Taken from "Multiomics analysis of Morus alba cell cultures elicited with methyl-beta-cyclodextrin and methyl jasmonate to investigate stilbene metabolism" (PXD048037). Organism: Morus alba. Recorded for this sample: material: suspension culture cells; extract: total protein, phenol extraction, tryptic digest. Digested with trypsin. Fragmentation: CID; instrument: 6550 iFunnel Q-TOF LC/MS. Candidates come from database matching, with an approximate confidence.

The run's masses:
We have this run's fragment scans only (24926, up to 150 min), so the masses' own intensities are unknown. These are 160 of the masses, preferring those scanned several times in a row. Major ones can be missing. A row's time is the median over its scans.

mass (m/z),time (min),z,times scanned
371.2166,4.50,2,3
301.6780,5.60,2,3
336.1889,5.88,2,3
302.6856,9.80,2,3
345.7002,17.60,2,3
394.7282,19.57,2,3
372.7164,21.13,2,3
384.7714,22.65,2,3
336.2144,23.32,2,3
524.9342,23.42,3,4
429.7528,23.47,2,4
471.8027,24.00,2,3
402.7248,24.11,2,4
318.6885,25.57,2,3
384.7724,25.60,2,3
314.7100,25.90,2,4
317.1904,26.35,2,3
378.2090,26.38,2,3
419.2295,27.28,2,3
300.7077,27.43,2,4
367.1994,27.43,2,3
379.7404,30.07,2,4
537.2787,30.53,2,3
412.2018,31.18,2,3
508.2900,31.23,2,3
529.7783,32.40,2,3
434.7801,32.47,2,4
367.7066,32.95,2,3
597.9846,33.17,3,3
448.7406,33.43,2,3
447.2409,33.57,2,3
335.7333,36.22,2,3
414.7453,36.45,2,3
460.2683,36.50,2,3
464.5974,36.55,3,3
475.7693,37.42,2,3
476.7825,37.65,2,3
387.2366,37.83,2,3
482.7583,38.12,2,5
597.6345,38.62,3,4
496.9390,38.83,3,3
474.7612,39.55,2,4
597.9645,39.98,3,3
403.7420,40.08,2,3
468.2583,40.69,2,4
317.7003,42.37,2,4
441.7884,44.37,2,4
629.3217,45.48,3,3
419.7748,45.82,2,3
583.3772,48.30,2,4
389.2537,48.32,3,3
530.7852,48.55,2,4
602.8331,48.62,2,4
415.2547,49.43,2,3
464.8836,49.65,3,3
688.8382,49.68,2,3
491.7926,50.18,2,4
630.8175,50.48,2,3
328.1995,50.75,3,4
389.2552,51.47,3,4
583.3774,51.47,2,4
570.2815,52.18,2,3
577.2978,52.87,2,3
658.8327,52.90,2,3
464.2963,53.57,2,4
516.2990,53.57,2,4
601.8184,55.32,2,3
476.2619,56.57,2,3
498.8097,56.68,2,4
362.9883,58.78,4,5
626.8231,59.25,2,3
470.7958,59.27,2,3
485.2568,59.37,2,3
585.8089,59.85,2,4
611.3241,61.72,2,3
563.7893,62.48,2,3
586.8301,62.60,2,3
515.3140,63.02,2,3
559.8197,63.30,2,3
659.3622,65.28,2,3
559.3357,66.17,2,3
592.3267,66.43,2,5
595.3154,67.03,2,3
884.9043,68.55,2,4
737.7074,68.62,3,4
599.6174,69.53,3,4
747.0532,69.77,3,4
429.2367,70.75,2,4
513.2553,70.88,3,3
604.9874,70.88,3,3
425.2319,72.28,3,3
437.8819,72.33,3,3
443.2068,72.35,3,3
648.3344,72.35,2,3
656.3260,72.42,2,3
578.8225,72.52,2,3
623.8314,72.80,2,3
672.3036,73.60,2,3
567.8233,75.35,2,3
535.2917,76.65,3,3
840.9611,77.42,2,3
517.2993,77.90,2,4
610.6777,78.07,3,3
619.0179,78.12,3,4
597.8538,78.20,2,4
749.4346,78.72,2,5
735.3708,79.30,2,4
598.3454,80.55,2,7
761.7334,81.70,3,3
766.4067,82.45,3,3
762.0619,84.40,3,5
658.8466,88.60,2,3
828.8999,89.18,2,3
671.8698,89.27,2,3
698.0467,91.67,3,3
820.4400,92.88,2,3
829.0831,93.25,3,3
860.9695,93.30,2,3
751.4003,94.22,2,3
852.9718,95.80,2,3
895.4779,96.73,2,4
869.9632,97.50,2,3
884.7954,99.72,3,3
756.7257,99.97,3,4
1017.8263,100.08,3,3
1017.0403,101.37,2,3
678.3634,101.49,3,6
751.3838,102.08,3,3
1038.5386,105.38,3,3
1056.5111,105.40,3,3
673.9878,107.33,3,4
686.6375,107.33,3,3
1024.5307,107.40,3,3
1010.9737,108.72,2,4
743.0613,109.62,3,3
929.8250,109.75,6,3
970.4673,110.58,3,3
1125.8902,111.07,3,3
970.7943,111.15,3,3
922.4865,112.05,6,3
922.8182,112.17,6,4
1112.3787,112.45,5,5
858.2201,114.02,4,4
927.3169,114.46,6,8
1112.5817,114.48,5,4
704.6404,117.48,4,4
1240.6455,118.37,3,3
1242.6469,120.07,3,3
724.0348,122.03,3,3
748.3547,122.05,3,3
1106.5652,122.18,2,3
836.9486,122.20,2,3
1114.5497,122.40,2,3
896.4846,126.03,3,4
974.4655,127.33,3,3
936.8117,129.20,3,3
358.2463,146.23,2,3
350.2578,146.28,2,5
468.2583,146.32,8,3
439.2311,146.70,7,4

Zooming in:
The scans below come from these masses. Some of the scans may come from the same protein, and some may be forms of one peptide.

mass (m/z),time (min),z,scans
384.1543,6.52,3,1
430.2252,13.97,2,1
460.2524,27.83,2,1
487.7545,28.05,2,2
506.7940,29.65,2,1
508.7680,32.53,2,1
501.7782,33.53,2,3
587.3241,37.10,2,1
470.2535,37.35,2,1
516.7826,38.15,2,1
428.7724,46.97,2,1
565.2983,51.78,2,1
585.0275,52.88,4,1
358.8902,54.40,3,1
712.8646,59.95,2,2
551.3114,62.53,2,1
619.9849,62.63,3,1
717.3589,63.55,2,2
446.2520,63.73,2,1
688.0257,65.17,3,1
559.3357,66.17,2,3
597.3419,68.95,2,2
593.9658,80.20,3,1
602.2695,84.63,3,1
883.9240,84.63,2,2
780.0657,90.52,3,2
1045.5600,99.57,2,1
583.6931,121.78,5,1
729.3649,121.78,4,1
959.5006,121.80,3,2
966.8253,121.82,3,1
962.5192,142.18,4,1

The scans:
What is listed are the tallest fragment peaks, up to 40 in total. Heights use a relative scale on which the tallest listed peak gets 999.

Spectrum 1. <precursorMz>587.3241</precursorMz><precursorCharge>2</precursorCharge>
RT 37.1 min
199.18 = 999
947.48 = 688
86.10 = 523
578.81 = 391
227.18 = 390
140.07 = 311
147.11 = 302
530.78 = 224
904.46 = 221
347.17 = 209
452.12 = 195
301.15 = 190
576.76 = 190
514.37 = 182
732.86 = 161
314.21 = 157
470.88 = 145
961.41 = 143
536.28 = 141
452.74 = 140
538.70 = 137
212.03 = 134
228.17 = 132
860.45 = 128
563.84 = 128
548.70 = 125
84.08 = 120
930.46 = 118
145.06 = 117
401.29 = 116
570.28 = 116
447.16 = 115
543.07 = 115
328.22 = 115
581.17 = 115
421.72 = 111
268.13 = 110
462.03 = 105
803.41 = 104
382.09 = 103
Candidates: unidentified

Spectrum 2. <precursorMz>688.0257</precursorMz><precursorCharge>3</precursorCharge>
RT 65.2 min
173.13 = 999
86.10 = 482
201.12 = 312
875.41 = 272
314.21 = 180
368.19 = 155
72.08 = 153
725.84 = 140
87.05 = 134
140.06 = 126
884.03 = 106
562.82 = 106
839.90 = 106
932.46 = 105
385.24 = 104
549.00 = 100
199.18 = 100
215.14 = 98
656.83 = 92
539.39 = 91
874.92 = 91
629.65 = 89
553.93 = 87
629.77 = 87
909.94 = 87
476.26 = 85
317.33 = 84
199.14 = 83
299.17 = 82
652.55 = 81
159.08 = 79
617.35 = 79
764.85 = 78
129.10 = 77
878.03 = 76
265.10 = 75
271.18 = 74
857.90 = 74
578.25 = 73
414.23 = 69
Candidates:
1. SLIANLSAANC[Carbamidomethyl]YKSEHLK[Carbamyl] (15%)
2. SLIANLSAANC[Carbamidomethyl]YK[Carbamyl]SEHLK (10%)
What each peak is, taking the likeliest candidate: 725.84 is y12(2+), 874.92 is y15(2+) +ANL, 201.12 is b2 +SL, 314.21 is b3 +I, 385.24 is b4 +A, 173.13 is a2, 159.08 is int(SA), 299.17 is int(IAN), 86.10 is immonium L/I

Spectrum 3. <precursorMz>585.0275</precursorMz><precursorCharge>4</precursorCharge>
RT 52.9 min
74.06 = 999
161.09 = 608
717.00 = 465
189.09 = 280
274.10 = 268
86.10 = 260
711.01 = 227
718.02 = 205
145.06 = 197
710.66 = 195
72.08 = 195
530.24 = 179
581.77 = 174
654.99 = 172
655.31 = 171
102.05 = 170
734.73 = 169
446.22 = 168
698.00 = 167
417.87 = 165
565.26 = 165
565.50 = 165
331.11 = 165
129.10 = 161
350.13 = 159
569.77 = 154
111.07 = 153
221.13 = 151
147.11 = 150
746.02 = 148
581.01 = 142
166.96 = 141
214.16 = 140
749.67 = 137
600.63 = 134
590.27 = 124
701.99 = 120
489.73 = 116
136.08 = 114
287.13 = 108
Candidates:
1. TSGEYLVHN[Deamidated]GVHTFAC[Carbamidomethyl]SETVK (30%)
What each peak is: 147.11 is y1 +K, 74.06 is y1(2+), 590.27 is y10(2+), 600.63 is y16(3+), 654.99 is y17(3+) +Y, 698.00 is y18(3+) +E, 717.00 is y19(3+) +G, 746.02 is y20(3+) +S, 189.09 is b2 +TS, 530.24 is b10(2+), 129.10 is y1-18, 581.77 is y10-17(2+), 161.09 is a2, 145.06 is int(SG), 274.10 is int(SGE), 350.13 is int(GEY), 72.08 is immonium V, 86.10 is immonium L/I, 136.08 is immonium Y

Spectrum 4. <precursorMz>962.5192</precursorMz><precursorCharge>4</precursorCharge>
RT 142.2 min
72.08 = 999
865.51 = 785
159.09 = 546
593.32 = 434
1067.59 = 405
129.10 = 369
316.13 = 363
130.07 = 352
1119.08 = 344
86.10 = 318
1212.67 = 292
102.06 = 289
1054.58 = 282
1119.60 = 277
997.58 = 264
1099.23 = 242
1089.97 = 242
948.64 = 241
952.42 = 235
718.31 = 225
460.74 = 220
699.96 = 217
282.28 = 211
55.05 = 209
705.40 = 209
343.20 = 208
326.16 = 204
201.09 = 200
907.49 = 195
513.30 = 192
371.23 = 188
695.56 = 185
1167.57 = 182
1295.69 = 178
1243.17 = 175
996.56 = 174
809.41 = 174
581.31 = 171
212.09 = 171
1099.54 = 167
Candidates: no confident match

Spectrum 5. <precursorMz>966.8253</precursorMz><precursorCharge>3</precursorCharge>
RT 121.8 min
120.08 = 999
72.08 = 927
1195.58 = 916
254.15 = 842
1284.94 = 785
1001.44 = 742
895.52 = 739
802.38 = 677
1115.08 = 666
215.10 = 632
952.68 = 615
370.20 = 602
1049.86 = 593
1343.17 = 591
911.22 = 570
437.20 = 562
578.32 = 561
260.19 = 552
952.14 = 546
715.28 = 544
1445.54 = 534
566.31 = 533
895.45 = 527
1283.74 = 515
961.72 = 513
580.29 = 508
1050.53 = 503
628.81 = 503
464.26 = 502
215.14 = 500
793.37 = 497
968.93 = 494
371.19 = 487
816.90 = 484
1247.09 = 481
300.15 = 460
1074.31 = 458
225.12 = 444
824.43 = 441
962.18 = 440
Candidates: not identified

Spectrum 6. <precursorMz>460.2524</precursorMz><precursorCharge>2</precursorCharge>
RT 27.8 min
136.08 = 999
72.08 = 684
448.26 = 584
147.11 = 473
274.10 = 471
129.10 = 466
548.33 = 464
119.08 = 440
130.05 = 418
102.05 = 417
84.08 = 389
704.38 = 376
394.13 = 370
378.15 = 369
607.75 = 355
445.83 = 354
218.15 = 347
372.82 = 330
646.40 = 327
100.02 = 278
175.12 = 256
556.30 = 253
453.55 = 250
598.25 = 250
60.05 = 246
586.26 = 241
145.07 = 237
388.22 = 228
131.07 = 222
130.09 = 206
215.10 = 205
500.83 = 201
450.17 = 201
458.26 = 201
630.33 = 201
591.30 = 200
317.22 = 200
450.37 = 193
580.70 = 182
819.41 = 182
Candidates:
1. SGEVVMVAK (99%)
What each peak is: 147.11 is y1 +K, 218.15 is y2 +A, 317.22 is y3 +V, 448.26 is y4 +M, 646.40 is y6 +VV, 388.22 is y7(2+) +E, 274.10 is b3 +SGE, 129.10 is y1-18, 60.05 is a1, 72.08 is immonium V, 84.08 is immonium K-17, 102.05 is immonium E

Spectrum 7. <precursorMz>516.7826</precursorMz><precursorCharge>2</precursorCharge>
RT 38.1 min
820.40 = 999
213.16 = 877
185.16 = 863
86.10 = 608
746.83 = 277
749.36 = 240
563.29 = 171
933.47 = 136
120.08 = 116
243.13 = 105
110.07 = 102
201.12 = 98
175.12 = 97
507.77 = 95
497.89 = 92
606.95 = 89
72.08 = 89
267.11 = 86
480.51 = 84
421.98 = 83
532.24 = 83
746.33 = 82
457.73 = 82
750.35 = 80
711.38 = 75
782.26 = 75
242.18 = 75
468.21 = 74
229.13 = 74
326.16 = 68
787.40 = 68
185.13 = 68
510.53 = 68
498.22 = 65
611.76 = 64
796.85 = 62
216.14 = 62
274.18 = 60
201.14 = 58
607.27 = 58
Candidates:
1. VIAGESMGIR (99%)
What each peak is: 175.12 is y1 +R, 563.29 is y5, 749.36 is y7 +GE, 820.40 is y8 +A, 933.47 is y9 +I, 213.16 is b2 +VI, 185.16 is a2, 507.77 is parent-18(2+), 185.13 is int(IA), 72.08 is immonium V, 86.10 is immonium L/I

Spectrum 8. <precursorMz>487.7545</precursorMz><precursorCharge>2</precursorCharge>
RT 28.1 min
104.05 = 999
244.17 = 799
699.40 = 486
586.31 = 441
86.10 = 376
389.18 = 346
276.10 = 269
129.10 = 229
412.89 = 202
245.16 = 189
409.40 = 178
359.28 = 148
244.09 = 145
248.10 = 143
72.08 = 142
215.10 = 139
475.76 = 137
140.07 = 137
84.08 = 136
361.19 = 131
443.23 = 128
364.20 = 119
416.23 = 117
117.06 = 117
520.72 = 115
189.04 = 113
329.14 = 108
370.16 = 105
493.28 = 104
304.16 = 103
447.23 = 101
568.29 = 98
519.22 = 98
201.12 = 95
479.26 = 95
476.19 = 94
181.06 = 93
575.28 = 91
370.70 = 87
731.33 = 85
Candidates:
1. SGMLVQDPK (90%)
What each peak is: 244.17 is y2 +PK, 586.31 is y5 +VQD, 699.40 is y6 +L, 276.10 is b3 +SGM, 389.18 is b4 +L, 731.33 is b7 +VQD, 129.10 is y1-18, 117.06 is a2, 248.10 is a3, 72.08 is immonium V, 86.10 is immonium L/I, 104.05 is immonium M

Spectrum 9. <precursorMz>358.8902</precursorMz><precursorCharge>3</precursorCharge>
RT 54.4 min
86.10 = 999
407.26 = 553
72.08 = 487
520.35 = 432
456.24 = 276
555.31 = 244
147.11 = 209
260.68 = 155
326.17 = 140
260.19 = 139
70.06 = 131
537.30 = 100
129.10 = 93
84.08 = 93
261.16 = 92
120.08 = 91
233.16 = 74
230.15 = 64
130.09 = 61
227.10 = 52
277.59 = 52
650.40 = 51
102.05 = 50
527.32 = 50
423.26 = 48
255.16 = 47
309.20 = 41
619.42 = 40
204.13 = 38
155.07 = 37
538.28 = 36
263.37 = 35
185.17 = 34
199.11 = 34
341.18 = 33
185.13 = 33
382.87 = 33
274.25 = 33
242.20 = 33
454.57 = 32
Candidates:
1. KTPEVIFLK (99%)
What each peak is: 147.11 is y1 +K, 260.19 is y2 +L, 407.26 is y3 +F, 204.13 is y3(2+), 520.35 is y4 +I, 260.68 is y4(2+), 619.42 is y5 +V, 423.26 is y7(2+) +PE, 230.15 is b2 +KT, 456.24 is b4 +PE, 555.31 is b5 +V, 129.10 is y1-18, 130.09 is y1-17, 309.20 is b3-18, 537.30 is b5-18, 538.28 is b5-17, 527.32 is a5, 199.11 is int(TP), 233.16 is int(IF-28), 261.16 is int(IF), 70.06 is immonium P, 72.08 is immonium V, 84.08 is immonium K-17, 86.10 is immonium L/I, 102.05 is immonium E, 120.08 is immonium F

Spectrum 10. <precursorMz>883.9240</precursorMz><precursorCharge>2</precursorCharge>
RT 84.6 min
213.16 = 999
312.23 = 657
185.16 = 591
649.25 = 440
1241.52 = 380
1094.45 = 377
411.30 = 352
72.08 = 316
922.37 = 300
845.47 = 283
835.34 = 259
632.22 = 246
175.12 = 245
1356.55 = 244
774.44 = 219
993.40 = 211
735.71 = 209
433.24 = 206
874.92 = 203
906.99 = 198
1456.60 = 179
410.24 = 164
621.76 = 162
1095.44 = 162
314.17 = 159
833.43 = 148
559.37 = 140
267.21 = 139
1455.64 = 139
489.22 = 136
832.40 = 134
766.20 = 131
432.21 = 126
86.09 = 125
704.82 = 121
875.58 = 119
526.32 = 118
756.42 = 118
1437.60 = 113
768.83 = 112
Candidates:
1. LVVVDFTASWC[Carbamidomethyl]GPC[Carbamidomethyl]R (99%)
What each peak is: 175.12 is y1 +R, 432.21 is y3 +PC[Carbamidomethyl], 489.22 is y4 +G, 649.25 is y5 +C[Carbamidomethyl], 835.34 is y6 +W, 922.37 is y7 +S, 993.40 is y8 +A, 1094.45 is y9 +T, 1241.52 is y10 +F, 1356.55 is y11 +D, 213.16 is b2 +LV, 312.23 is b3 +V, 411.30 is b4 +V, 526.32 is b5 +D, 774.44 is b7 +FT, 845.47 is b8 +A, 632.22 is y5-17, 1437.60 is y12-18, 768.83 is y13-18(2+), 756.42 is b7-18, 185.16 is a2, 874.92 is parent-18(2+), 72.08 is immonium V, 86.09 is immonium L/I

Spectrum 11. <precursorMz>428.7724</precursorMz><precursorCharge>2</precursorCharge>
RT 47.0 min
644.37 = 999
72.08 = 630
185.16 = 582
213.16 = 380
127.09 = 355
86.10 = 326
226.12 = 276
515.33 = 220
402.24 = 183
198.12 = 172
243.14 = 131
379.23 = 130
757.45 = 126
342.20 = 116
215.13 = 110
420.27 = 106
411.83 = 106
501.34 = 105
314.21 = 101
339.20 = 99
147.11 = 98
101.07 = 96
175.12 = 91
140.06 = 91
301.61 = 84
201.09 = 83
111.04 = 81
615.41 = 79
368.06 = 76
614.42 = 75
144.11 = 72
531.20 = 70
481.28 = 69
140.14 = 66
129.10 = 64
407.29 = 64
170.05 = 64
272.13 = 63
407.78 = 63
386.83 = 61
Candidates:
1. VLELINR (90%)
What each peak is: 175.12 is y1 +R, 402.24 is y3 +IN, 515.33 is y4 +L, 644.37 is y5 +E, 757.45 is y6 +L, 379.23 is y6(2+), 213.16 is b2 +VL, 342.20 is b3 +E, 272.13 is y2-17, 185.16 is a2, 314.21 is a3, 72.08 is immonium V, 86.10 is immonium L/I

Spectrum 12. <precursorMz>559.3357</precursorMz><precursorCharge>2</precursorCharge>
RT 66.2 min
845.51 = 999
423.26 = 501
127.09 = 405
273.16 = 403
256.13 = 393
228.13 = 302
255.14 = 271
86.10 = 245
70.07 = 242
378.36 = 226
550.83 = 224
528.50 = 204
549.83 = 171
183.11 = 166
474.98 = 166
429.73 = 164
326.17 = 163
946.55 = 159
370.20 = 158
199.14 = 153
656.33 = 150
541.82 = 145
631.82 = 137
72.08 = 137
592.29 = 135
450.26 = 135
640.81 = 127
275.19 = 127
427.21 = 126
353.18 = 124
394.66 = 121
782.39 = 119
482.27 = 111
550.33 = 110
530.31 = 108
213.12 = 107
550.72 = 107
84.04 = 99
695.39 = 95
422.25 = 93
Candidates: no reliable match

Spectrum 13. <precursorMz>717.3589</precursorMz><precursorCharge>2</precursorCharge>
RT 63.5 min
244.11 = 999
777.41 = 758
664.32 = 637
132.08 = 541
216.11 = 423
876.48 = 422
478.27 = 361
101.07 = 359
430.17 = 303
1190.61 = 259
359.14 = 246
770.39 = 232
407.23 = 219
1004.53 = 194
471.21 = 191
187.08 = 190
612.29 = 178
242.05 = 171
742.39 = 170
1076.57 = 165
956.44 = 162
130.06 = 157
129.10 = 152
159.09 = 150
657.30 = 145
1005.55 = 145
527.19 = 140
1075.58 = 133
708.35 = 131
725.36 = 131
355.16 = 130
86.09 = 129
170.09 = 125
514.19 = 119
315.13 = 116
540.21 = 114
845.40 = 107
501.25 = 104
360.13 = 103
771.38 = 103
Candidates:
1. GWDAQVLGEAPYK (99%)
What each peak is: 407.23 is y3 +PYK, 478.27 is y4 +A, 664.32 is y6 +GE, 777.41 is y7 +L, 876.48 is y8 +V, 1004.53 is y9 +Q, 1075.58 is y10 +A, 1190.61 is y11 +D, 244.11 is b2 +GW, 359.14 is b3 +D, 430.17 is b4 +A, 657.30 is b6 +QV, 770.39 is b7 +L, 956.44 is b9 +GE, 540.21 is b5-18, 216.11 is a2, 742.39 is a7, 708.35 is parent-18(2+), 86.09 is immonium L/I, 159.09 is immonium W

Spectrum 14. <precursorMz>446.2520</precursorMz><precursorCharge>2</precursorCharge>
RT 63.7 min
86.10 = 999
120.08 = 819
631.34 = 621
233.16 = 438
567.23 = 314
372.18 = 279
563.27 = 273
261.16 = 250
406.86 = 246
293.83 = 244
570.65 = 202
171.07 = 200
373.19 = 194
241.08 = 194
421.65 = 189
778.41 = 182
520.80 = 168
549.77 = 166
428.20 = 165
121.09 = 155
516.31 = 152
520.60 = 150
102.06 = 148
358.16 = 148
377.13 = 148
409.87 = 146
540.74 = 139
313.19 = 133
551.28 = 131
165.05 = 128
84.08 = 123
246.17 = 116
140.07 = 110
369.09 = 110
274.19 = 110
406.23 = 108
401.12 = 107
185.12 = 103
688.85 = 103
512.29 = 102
Candidates:
1. LFDLEVR (90%)
What each peak is: 274.19 is y2 +VR, 516.31 is y4 +LE, 631.34 is y5 +D, 778.41 is y6 +F, 261.16 is b2 +LF, 233.16 is a2, 358.16 is int(DLE), 86.10 is immonium L/I, 102.06 is immonium E, 120.08 is immonium F, 121.09 is immonium F iso1

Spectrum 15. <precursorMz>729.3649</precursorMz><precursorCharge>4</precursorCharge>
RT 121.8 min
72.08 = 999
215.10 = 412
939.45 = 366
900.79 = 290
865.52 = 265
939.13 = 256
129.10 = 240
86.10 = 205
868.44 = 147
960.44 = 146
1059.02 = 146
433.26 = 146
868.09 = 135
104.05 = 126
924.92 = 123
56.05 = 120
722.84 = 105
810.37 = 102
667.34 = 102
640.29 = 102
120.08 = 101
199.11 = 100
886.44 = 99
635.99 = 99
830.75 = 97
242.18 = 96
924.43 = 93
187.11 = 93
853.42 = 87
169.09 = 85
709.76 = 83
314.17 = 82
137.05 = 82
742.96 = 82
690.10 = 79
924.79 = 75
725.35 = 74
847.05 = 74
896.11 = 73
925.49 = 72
Candidates:
1. VDVDELKPVAAEWEVEAMPTFLFLK with a potassium ion in place of a proton (+37.956 Da); the site is not settled (40%)
What each peak is: 865.52 is y7, 433.26 is y7(2+), 667.34 is y11(2+), 924.92 is y15(2+), 960.44 is y16(2+) +A, 900.79 is y23(3+), 939.13 is y24(3+) +D, 215.10 is b2 +VD, 314.17 is b3 +V, 924.43 is b16(2+), 722.84 is y12-18(2+), 187.11 is a2, 199.11 is int(PT), 72.08 is immonium V, 86.10 is immonium L/I, 104.05 is immonium M, 120.08 is immonium F

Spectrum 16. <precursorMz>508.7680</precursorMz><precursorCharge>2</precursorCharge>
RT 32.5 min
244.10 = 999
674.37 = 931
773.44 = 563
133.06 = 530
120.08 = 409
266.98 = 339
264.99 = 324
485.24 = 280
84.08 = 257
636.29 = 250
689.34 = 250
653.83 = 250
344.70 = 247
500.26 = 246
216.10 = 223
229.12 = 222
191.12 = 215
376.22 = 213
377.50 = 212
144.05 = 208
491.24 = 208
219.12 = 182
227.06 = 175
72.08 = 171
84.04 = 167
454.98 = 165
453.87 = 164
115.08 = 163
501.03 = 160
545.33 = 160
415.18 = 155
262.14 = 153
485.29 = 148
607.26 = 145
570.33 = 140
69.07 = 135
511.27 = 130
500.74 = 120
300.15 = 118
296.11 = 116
Candidates:
1. DQVEAVIDK (98%)
What each peak is: 262.14 is y2 +DK, 545.33 is y5 +AVI, 674.37 is y6 +E, 773.44 is y7 +V, 244.10 is b2 +DQ, 227.06 is b2-17, 216.10 is a2, 300.15 is int(VEA), 84.08 is immonium K-17

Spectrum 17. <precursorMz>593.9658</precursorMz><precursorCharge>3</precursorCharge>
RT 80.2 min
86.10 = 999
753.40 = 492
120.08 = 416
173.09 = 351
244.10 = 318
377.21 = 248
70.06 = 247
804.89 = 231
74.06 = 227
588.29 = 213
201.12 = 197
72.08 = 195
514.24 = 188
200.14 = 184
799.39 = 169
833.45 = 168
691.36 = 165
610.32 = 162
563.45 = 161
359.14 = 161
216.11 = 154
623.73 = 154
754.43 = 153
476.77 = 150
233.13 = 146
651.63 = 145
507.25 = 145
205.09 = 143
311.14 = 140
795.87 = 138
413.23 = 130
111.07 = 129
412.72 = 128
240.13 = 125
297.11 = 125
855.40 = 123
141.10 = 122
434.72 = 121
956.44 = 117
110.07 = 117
Candidates:
1. GWDAQVLGEAPYK[Carbamyl]FR (25%)
What each peak is: 753.40 is y5, 377.21 is y5(2+), 412.72 is y6(2+) +A, 244.10 is b2 +GW, 359.14 is b3 +D, 956.44 is b9, 216.11 is a2, 588.29 is parent-17(3+), 70.06 is immonium P, 72.08 is immonium V, 86.10 is immonium L/I, 120.08 is immonium F

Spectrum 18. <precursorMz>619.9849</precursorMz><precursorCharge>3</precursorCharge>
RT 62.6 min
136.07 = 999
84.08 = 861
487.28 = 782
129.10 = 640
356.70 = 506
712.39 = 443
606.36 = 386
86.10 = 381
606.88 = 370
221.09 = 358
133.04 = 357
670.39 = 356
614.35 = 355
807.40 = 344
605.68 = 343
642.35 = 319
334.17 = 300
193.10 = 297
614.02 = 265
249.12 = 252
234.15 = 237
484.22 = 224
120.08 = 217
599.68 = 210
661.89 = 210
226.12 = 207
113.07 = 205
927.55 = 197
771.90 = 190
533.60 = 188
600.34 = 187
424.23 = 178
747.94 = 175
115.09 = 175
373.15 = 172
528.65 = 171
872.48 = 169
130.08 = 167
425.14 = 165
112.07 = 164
Candidates:
1. ELAQMPQWTEEKPLR isolated at M+2 (60%)
What each peak is: 872.48 is y7, 642.35 is y10(2+) +PQW, 771.90 is y12(2+) +QM, 807.40 is y13(2+) +A, 424.23 is b4-18, 84.08 is immonium K-17, 86.10 is immonium L/I

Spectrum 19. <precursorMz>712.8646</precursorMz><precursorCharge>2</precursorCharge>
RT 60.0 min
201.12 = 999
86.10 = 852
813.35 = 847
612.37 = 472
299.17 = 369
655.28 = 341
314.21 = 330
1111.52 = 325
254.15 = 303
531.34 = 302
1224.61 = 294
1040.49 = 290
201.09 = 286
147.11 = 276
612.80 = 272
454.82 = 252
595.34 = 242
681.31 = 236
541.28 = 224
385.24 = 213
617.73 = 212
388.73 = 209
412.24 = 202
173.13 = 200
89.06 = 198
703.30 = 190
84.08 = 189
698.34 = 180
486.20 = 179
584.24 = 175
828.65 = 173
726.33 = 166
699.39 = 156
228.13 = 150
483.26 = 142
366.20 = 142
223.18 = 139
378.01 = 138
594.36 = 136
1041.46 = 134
Candidates:
1. SLIANLSAANC[Carbamidomethyl]YK (99%)
What each peak is: 147.11 is y1 +K, 584.24 is y4 +NC[Carbamidomethyl]Y, 655.28 is y5 +A, 726.33 is y6 +A, 813.35 is y7 +S, 1040.49 is y9 +NL, 1111.52 is y10 +A, 1224.61 is y11 +I, 612.80 is y11(2+), 201.12 is b2 +SL, 314.21 is b3 +I, 385.24 is b4 +A, 612.37 is b6 +NL, 699.39 is b7 +S, 594.36 is b6-18, 595.34 is b6-17, 173.13 is a2, 228.13 is int(NL), 86.10 is immonium L/I

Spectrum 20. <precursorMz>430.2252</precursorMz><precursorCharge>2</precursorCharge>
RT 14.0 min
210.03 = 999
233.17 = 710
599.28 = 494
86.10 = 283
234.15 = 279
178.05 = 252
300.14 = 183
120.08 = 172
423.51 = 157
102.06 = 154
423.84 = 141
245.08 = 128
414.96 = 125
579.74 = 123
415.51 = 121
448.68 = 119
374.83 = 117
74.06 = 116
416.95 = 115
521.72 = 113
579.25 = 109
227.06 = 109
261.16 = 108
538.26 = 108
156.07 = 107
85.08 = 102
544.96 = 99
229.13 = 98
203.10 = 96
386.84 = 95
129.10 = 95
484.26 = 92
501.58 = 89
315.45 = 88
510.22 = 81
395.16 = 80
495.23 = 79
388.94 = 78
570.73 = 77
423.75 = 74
Candidates:
1. FIDTHAR (65%)
What each peak is: 484.26 is y4, 599.28 is y5 +D, 300.14 is y5(2+), 261.16 is b2 +FI, 229.13 is y2-17, 233.17 is a2, 74.06 is immonium T, 86.10 is immonium L/I, 120.08 is immonium F

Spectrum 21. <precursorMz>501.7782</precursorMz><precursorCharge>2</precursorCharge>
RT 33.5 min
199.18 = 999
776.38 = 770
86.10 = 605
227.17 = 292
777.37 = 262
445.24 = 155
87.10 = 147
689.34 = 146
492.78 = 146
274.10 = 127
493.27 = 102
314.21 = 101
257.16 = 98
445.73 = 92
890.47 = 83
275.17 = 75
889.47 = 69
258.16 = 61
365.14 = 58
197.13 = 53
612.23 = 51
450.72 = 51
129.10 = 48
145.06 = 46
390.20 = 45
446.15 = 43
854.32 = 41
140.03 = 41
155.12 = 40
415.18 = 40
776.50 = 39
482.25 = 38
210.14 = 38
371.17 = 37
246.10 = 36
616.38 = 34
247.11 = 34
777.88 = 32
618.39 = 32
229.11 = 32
Candidates:
1. LISGELDQK (98%)
What each peak is: 275.17 is y2 +QK, 390.20 is y3 +D, 689.34 is y6 +GEL, 776.38 is y7 +S, 889.47 is y8 +I, 445.24 is y8(2+), 227.17 is b2 +LI, 314.21 is b3 +S, 129.10 is y1-18, 482.25 is b5-18, 199.18 is a2, 145.06 is int(SG), 274.10 is int(SGE), 415.18 is int(GELD), 86.10 is immonium L/I, 87.10 is immonium L/I iso1

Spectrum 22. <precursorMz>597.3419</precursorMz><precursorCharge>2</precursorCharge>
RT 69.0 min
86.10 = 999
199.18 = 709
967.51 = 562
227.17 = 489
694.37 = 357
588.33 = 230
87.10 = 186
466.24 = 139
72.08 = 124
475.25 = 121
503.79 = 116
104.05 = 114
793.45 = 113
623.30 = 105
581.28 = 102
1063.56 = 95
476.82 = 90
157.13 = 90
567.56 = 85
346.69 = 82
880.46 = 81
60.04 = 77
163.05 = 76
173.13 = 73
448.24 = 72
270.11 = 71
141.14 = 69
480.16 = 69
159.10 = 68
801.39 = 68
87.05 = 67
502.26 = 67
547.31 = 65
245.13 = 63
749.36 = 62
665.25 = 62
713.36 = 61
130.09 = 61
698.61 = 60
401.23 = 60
Candidates:
1. LLSSVFVDSVK (99%)
What each peak is: 448.24 is y4, 547.31 is y5 +V, 694.37 is y6 +F, 793.45 is y7 +V, 880.46 is y8 +S, 967.51 is y9 +S, 227.17 is b2 +LL, 401.23 is b4 +SS, 130.09 is y1-17, 475.25 is y9-18(2+), 1063.56 is y10-17, 199.18 is a2, 588.33 is parent-18(2+), 60.04 is immonium S, 72.08 is immonium V, 86.10 is immonium L/I

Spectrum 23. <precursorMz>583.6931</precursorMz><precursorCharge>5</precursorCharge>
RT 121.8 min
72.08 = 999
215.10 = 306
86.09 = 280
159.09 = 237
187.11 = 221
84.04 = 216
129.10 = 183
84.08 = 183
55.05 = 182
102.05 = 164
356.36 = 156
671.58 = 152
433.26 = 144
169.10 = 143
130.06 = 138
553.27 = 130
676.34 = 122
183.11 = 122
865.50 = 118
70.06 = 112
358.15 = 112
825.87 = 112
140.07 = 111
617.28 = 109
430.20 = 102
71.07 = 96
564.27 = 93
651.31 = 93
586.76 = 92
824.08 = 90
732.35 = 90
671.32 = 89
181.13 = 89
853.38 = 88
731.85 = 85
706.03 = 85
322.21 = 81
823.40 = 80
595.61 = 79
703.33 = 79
Candidates:
1. VDVDELKPVAAEWEVEAMPTFLFLK plus a potassium ion in place of a proton (+37.956 Da), site not determined (40%)
What each peak is: 865.50 is y7, 433.26 is y7(2+), 731.85 is y12(2+), 215.10 is b2 +VD, 671.32 is b6, 129.10 is y1-18, 187.11 is a2, 358.15 is int(DEL), 70.06 is immonium P, 72.08 is immonium V, 84.04 is immonium E-18, 84.08 is immonium K-17, 86.09 is immonium L/I, 102.05 is immonium E, 159.09 is immonium W, 732.35 is y12(2+) iso1

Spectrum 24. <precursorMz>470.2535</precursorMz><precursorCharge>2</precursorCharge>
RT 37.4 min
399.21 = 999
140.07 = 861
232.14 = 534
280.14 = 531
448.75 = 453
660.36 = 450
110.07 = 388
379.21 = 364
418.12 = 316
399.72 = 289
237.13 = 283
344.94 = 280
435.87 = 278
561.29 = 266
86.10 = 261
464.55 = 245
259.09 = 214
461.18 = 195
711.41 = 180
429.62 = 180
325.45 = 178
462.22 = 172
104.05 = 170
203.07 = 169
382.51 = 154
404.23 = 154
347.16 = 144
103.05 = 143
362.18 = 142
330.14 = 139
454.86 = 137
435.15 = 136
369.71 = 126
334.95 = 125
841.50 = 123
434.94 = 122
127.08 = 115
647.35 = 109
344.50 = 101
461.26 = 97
Candidates:
1. [Carbamyl]-VHVLTDGR (90%)
What each peak is: 232.14 is y2 +GR, 347.16 is y3 +D, 561.29 is y5 +LT, 660.36 is y6 +V, 399.21 is y7(2+) +H, 280.14 is b2 +[Carbamyl]-VH, 379.21 is b3 +V, 330.14 is y3-17, 237.13 is int(HV), 86.10 is immonium L/I, 110.07 is immonium H

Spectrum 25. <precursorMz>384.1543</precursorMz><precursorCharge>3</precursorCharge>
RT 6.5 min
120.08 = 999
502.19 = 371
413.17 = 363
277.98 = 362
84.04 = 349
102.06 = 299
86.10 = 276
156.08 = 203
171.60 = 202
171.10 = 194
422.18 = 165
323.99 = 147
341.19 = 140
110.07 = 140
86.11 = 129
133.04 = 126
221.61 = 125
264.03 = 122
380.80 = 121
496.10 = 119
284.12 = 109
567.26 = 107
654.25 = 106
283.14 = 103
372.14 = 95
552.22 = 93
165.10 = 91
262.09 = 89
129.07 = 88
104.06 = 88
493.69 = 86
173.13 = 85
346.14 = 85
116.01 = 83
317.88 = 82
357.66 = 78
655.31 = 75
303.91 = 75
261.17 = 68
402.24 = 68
Candidates:
1. FC[Carbamidomethyl]EEEDGKH (98%)
What each peak is: 156.08 is y1 +H, 341.19 is y3 +GK, 171.10 is y3(2+), 357.66 is y6(2+) +EED, 422.18 is y7(2+) +E, 502.19 is y8(2+) +C[Carbamidomethyl], 567.26 is y5-18, 413.17 is y7-18(2+), 84.04 is immonium E-18, 102.06 is immonium E, 110.07 is immonium H, 120.08 is immonium F, 133.04 is immonium C(cam)

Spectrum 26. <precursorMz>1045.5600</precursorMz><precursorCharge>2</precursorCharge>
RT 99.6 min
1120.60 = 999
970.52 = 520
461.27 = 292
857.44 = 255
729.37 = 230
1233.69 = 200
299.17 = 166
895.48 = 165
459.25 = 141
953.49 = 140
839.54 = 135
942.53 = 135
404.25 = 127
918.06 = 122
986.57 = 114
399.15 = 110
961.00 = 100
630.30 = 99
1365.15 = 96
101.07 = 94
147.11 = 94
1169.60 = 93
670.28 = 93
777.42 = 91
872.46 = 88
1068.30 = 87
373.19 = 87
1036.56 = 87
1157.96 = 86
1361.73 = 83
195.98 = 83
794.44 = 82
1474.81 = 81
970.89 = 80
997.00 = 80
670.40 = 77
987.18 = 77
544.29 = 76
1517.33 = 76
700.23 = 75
Candidates:
1. VAQWMLQIPGATGYIGSIGK (90%)
What each peak is: 404.25 is y4, 461.27 is y5 +G, 794.44 is y8 +GYI, 895.48 is y9 +T, 1120.60 is y12 +PGA, 1233.69 is y13 +I, 1361.73 is y14 +Q, 1474.81 is y15 +L, 299.17 is b3 +VAQ, 729.37 is b6 +WML, 857.44 is b7 +Q, 970.52 is b8 +I, 777.42 is y8-17, 953.49 is b8-17, 942.53 is a8, 1036.56 is parent-18(2+), 373.19 is int(MLQ), 101.07 is immonium Q

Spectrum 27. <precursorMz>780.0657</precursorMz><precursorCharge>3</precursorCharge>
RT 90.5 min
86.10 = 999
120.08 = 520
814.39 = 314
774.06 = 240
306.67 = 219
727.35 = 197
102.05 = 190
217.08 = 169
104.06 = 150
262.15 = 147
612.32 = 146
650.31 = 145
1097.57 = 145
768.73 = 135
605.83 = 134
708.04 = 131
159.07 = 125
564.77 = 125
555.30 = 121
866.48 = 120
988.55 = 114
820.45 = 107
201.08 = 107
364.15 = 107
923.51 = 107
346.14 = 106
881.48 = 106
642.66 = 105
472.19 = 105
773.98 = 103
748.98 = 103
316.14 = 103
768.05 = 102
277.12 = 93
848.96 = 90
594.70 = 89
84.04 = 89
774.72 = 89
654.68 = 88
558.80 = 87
Candidates:
1. ESFQN[Deamidated]GTLHLIGLLSDGGVHSR (70%)
2. ESFQ[Deamidated]NGTLHLIGLLSDGGVHSR (15%)
What each peak is, taking the likeliest candidate: 262.15 is y2 +SR, 555.30 is y5 +GVH, 612.32 is y6 +G, 306.67 is y6(2+), 727.35 is y7 +D, 814.39 is y8 +S, 1097.57 is y11 +GLL, 605.83 is y12(2+) +I, 866.48 is y17(2+), 708.04 is y20(3+) +FQN[Deamidated], 217.08 is b2 +ES, 364.15 is b3 +F, 564.77 is b10(2+), 346.14 is b3-18, 102.05 is a1, 774.06 is parent-18(3+), 159.07 is int(GT), 84.04 is immonium E-18, 86.10 is immonium L/I, 120.08 is immonium F

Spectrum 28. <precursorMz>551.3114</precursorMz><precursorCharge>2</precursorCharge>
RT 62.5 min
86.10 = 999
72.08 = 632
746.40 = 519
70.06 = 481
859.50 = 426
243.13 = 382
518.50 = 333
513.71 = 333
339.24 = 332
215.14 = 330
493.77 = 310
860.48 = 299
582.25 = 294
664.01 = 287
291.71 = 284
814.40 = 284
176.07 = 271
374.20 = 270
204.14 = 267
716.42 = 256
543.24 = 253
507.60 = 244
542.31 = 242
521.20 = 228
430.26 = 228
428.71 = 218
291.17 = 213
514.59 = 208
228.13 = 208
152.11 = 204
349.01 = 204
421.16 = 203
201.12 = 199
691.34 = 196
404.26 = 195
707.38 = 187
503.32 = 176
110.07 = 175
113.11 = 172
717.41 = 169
Candidates:
1. ELINEVLSGK (99%)
What each peak is: 204.14 is y2 +GK, 291.17 is y3 +S, 404.26 is y4 +L, 503.32 is y5 +V, 746.40 is y7 +NE, 859.50 is y8 +I, 243.13 is b2 +EL, 215.14 is a2, 542.31 is parent-18(2+), 72.08 is immonium V, 86.10 is immonium L/I

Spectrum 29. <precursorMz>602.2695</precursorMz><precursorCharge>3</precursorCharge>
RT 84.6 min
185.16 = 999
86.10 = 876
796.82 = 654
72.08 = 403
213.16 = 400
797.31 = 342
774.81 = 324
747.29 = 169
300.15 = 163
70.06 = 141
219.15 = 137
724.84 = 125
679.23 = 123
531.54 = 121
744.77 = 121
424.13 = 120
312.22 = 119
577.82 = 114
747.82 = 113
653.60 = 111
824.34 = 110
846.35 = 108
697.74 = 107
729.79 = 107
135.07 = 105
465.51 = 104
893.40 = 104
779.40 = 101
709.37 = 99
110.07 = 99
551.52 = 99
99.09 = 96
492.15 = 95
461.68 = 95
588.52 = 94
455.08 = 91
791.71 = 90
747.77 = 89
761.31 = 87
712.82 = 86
Candidates: not identified

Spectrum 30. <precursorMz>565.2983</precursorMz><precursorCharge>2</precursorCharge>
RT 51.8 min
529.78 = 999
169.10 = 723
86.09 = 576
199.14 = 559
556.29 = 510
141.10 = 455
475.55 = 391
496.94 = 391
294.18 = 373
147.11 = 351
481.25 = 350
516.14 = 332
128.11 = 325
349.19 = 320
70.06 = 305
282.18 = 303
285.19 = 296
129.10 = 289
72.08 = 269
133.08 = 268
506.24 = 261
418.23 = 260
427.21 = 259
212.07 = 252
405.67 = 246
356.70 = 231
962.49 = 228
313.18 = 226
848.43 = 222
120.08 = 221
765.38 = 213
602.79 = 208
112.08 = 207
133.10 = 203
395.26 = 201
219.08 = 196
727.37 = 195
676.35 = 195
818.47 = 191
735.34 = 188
Candidates:
1. APLIDNPDFK (99%)
What each peak is: 147.11 is y1 +K, 294.18 is y2 +F, 735.34 is y6, 848.43 is y7 +I, 481.25 is y8(2+) +L, 529.78 is y9(2+) +P, 169.10 is b2 +AP, 282.18 is b3 +L, 395.26 is b4 +I, 129.10 is y1-18, 141.10 is a2, 556.29 is parent-18(2+), 70.06 is immonium P, 86.09 is immonium L/I

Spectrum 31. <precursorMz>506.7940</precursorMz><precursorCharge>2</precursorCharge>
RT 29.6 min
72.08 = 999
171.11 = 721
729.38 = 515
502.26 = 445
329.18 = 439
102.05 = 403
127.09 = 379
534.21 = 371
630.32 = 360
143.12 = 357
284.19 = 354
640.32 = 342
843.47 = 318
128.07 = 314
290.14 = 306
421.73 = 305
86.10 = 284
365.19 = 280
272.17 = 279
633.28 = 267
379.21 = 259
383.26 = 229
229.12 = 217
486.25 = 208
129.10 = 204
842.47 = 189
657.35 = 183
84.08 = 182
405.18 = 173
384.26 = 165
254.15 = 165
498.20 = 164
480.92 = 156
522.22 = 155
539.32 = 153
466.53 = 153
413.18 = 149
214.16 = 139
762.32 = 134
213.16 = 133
Candidates:
1. AVLVQTEPR (99%)
What each peak is: 272.17 is y2 +PR, 502.26 is y4 +TE, 630.32 is y5 +Q, 729.38 is y6 +V, 365.19 is y6(2+), 842.47 is y7 +L, 421.73 is y7(2+), 171.11 is b2 +AV, 284.19 is b3 +L, 383.26 is b4 +V, 143.12 is a2, 213.16 is int(VL), 329.18 is int(VQT), 72.08 is immonium V, 86.10 is immonium L/I, 102.05 is immonium E

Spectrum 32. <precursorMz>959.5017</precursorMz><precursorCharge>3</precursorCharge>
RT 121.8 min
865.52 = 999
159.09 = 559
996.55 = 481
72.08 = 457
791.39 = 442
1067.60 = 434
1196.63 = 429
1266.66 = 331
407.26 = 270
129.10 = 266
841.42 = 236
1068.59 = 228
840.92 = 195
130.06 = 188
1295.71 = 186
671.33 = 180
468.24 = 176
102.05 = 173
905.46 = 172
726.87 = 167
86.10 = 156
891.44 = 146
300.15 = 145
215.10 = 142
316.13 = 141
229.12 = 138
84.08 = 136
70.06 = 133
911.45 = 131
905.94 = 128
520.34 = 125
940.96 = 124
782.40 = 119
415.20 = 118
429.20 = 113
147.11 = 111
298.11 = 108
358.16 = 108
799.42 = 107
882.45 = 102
Candidates:
1. VDVDELKPVAAEWEVEAMPTFLFLK (99%)
What each peak is: 147.11 is y1 +K, 407.26 is y3 +FL, 520.34 is y4 +L, 865.52 is y7 +PTF, 996.55 is y8 +M, 1067.60 is y9 +A, 1196.63 is y10 +E, 1295.71 is y11 +V, 905.94 is y15(2+), 215.10 is b2 +VD, 429.20 is b4 +VD, 671.33 is b6 +EL, 799.42 is b7 +K, 1266.66 is b12, 726.87 is b13(2+) +W, 791.39 is b14(2+) +E, 840.92 is b15(2+) +V, 905.46 is b16(2+) +E, 940.96 is b17(2+) +A, 129.10 is y1-18, 782.40 is b7-17, 229.12 is int(EV), 300.15 is int(VEA), 316.13 is int(EW), 358.16 is int(DEL), 415.20 is int(WEV), 468.24 is int(PVAAE), 70.06 is immonium P, 72.08 is immonium V, 84.08 is immonium K-17, 86.10 is immonium L/I, 102.05 is immonium E, 159.09 is immonium W, 841.42 is b15(2+) iso1

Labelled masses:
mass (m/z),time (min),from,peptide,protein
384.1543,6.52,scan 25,FC[Carbamidomethyl]EEEDGKH,Glycine cleavage system H protein (W9RF35)
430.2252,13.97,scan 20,FIDTHAR (uncertain),"3-hydroxybutyryl-CoA dehydratase (W9S3Z6), if the peptide is right"
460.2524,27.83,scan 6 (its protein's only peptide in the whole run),SGEVVMVAK,Pre-mRNA-splicing factor ISY1-like protein (W9SMM7) (rests on one peptide)
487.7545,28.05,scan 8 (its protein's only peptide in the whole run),SGMLVQDPK,UBA and UBX domain-containing protein (W9R470) (rests on one peptide)
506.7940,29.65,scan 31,AVLVQTEPR,2-hydroxyacyl-CoA lyase (W9S901)
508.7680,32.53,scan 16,DQVEAVIDK,Nitrogen regulatory protein P-II-like protein (W9R4B9)
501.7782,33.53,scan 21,LISGELDQK,Calreticulin (W9RAX3)
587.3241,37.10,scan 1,not assigned,-
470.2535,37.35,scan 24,[Carbamyl]-VHVLTDGR,"2,3-bisphosphoglycerate-independent phosphoglycerate mutase (W9SCE4)"
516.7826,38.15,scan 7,VIAGESMGIR,Pirin-like protein (W9RWF5)
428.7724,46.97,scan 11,VLELINR,2-hydroxyacyl-CoA lyase (W9S901)
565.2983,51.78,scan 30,APLIDNPDFK,Calreticulin (W9RAX3)
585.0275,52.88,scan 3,TSGEYLVHN[Deamidated]GVHTFAC[Carbamidomethyl]SETVK (only a guess),"2,3-bisphosphoglycerate-independent phosphoglycerate mutase (W9SCE4), if the peptide is right"
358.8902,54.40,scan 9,KTPEVIFLK,Thioredoxin H-type 1 (W9S3Z3)
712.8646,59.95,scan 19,SLIANLSAANC[Carbamidomethyl]YK,Adenosine kinase (W9SI26)
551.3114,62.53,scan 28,ELINEVLSGK,Far upstream element-binding protein 2 (W9RBH1)
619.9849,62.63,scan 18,ELAQMPQWTEEKPLR isolated at M+2 (uncertain),"ATP phosphoribosyltransferase (W9QK95), if the peptide is right"
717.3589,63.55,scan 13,GWDAQVLGEAPYK,"2,3-bisphosphoglycerate-independent phosphoglycerate mutase (W9SCE4)"
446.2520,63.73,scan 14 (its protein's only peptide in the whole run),LFDLEVR,50S ribosomal protein L25 (W9QX27) (rests on one peptide)
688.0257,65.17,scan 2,SLIANLSAANC[Carbamidomethyl]YKSEHLK[Carbamyl] (only a guess),"Adenosine kinase (W9SI26), if the peptide is right"
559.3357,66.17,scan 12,not assigned,-
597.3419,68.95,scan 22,LLSSVFVDSVK,Riboflavin synthase (W9STD1)
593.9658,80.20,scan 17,GWDAQVLGEAPYK[Carbamyl]FR (only a guess),"2,3-bisphosphoglycerate-independent phosphoglycerate mutase (W9SCE4), if the peptide is right"
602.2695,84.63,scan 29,not assigned,-
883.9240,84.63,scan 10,LVVVDFTASWC[Carbamidomethyl]GPC[Carbamidomethyl]R,Thioredoxin H-type 1 (W9S3Z3)
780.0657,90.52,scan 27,ESFQN[Deamidated]GTLHLIGLLSDGGVHSR (uncertain),"2,3-bisphosphoglycerate-independent phosphoglycerate mutase (W9SCE4)"
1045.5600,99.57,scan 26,VAQWMLQIPGATGYIGSIGK,Adenosine kinase (W9SI26)
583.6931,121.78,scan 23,VDVDELKPVAAEWEVEAMPTFLFLK + a potassium ion in place of a proton (+37.956 Da) (site open) (only a guess),"Thioredoxin H-type 1 (W9S3Z3), if the peptide is right"
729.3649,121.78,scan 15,"VDVDELKPVAAEWEVEAMPTFLFLK plus a potassium ion in place of a proton (+37.956 Da), site not determined (only a guess)","Thioredoxin H-type 1 (W9S3Z3), if the peptide is right"
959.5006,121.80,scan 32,VDVDELKPVAAEWEVEAMPTFLFLK,Thioredoxin H-type 1 (W9S3Z3)
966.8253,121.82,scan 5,not assigned,-
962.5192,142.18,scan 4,not assigned,-

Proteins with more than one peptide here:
- Scans 9, 10 and 32: 3 peptides of Thioredoxin H-type 1 (L484_021898, W9S3Z3, Morus notabilis). These scans cover residues 88-102 and 114-147 of its 174 residues. Scans 15 and 23 may belong here too.
- Scans 11 and 31: 2 peptides of 2-hydroxyacyl-CoA lyase (L484_027106, W9S901, Morus notabilis). These scans cover residues 331-337 and 414-422 of its 573 residues.
- Scans 13, 24 and 27: 3 peptides of 2,3-bisphosphoglycerate-independent phosphoglycerate mutase (L484_022764, W9SCE4, Morus notabilis). These scans cover residues 121-142, 163-170 and 224-236 of its 559 residues. Scans 3 and 17 may belong here too.
- Scans 19 and 26: 2 peptides of Adenosine kinase (L484_013051, W9SI26, Morus notabilis). These scans cover residues 70-89 and 130-142 of its 341 residues. Scan 2 may belong here too.
- Scans 21 and 30: 2 peptides of Calreticulin (L484_004111, W9RAX3, Morus notabilis). These scans cover residues 118-126 and 304-313 of its 438 residues.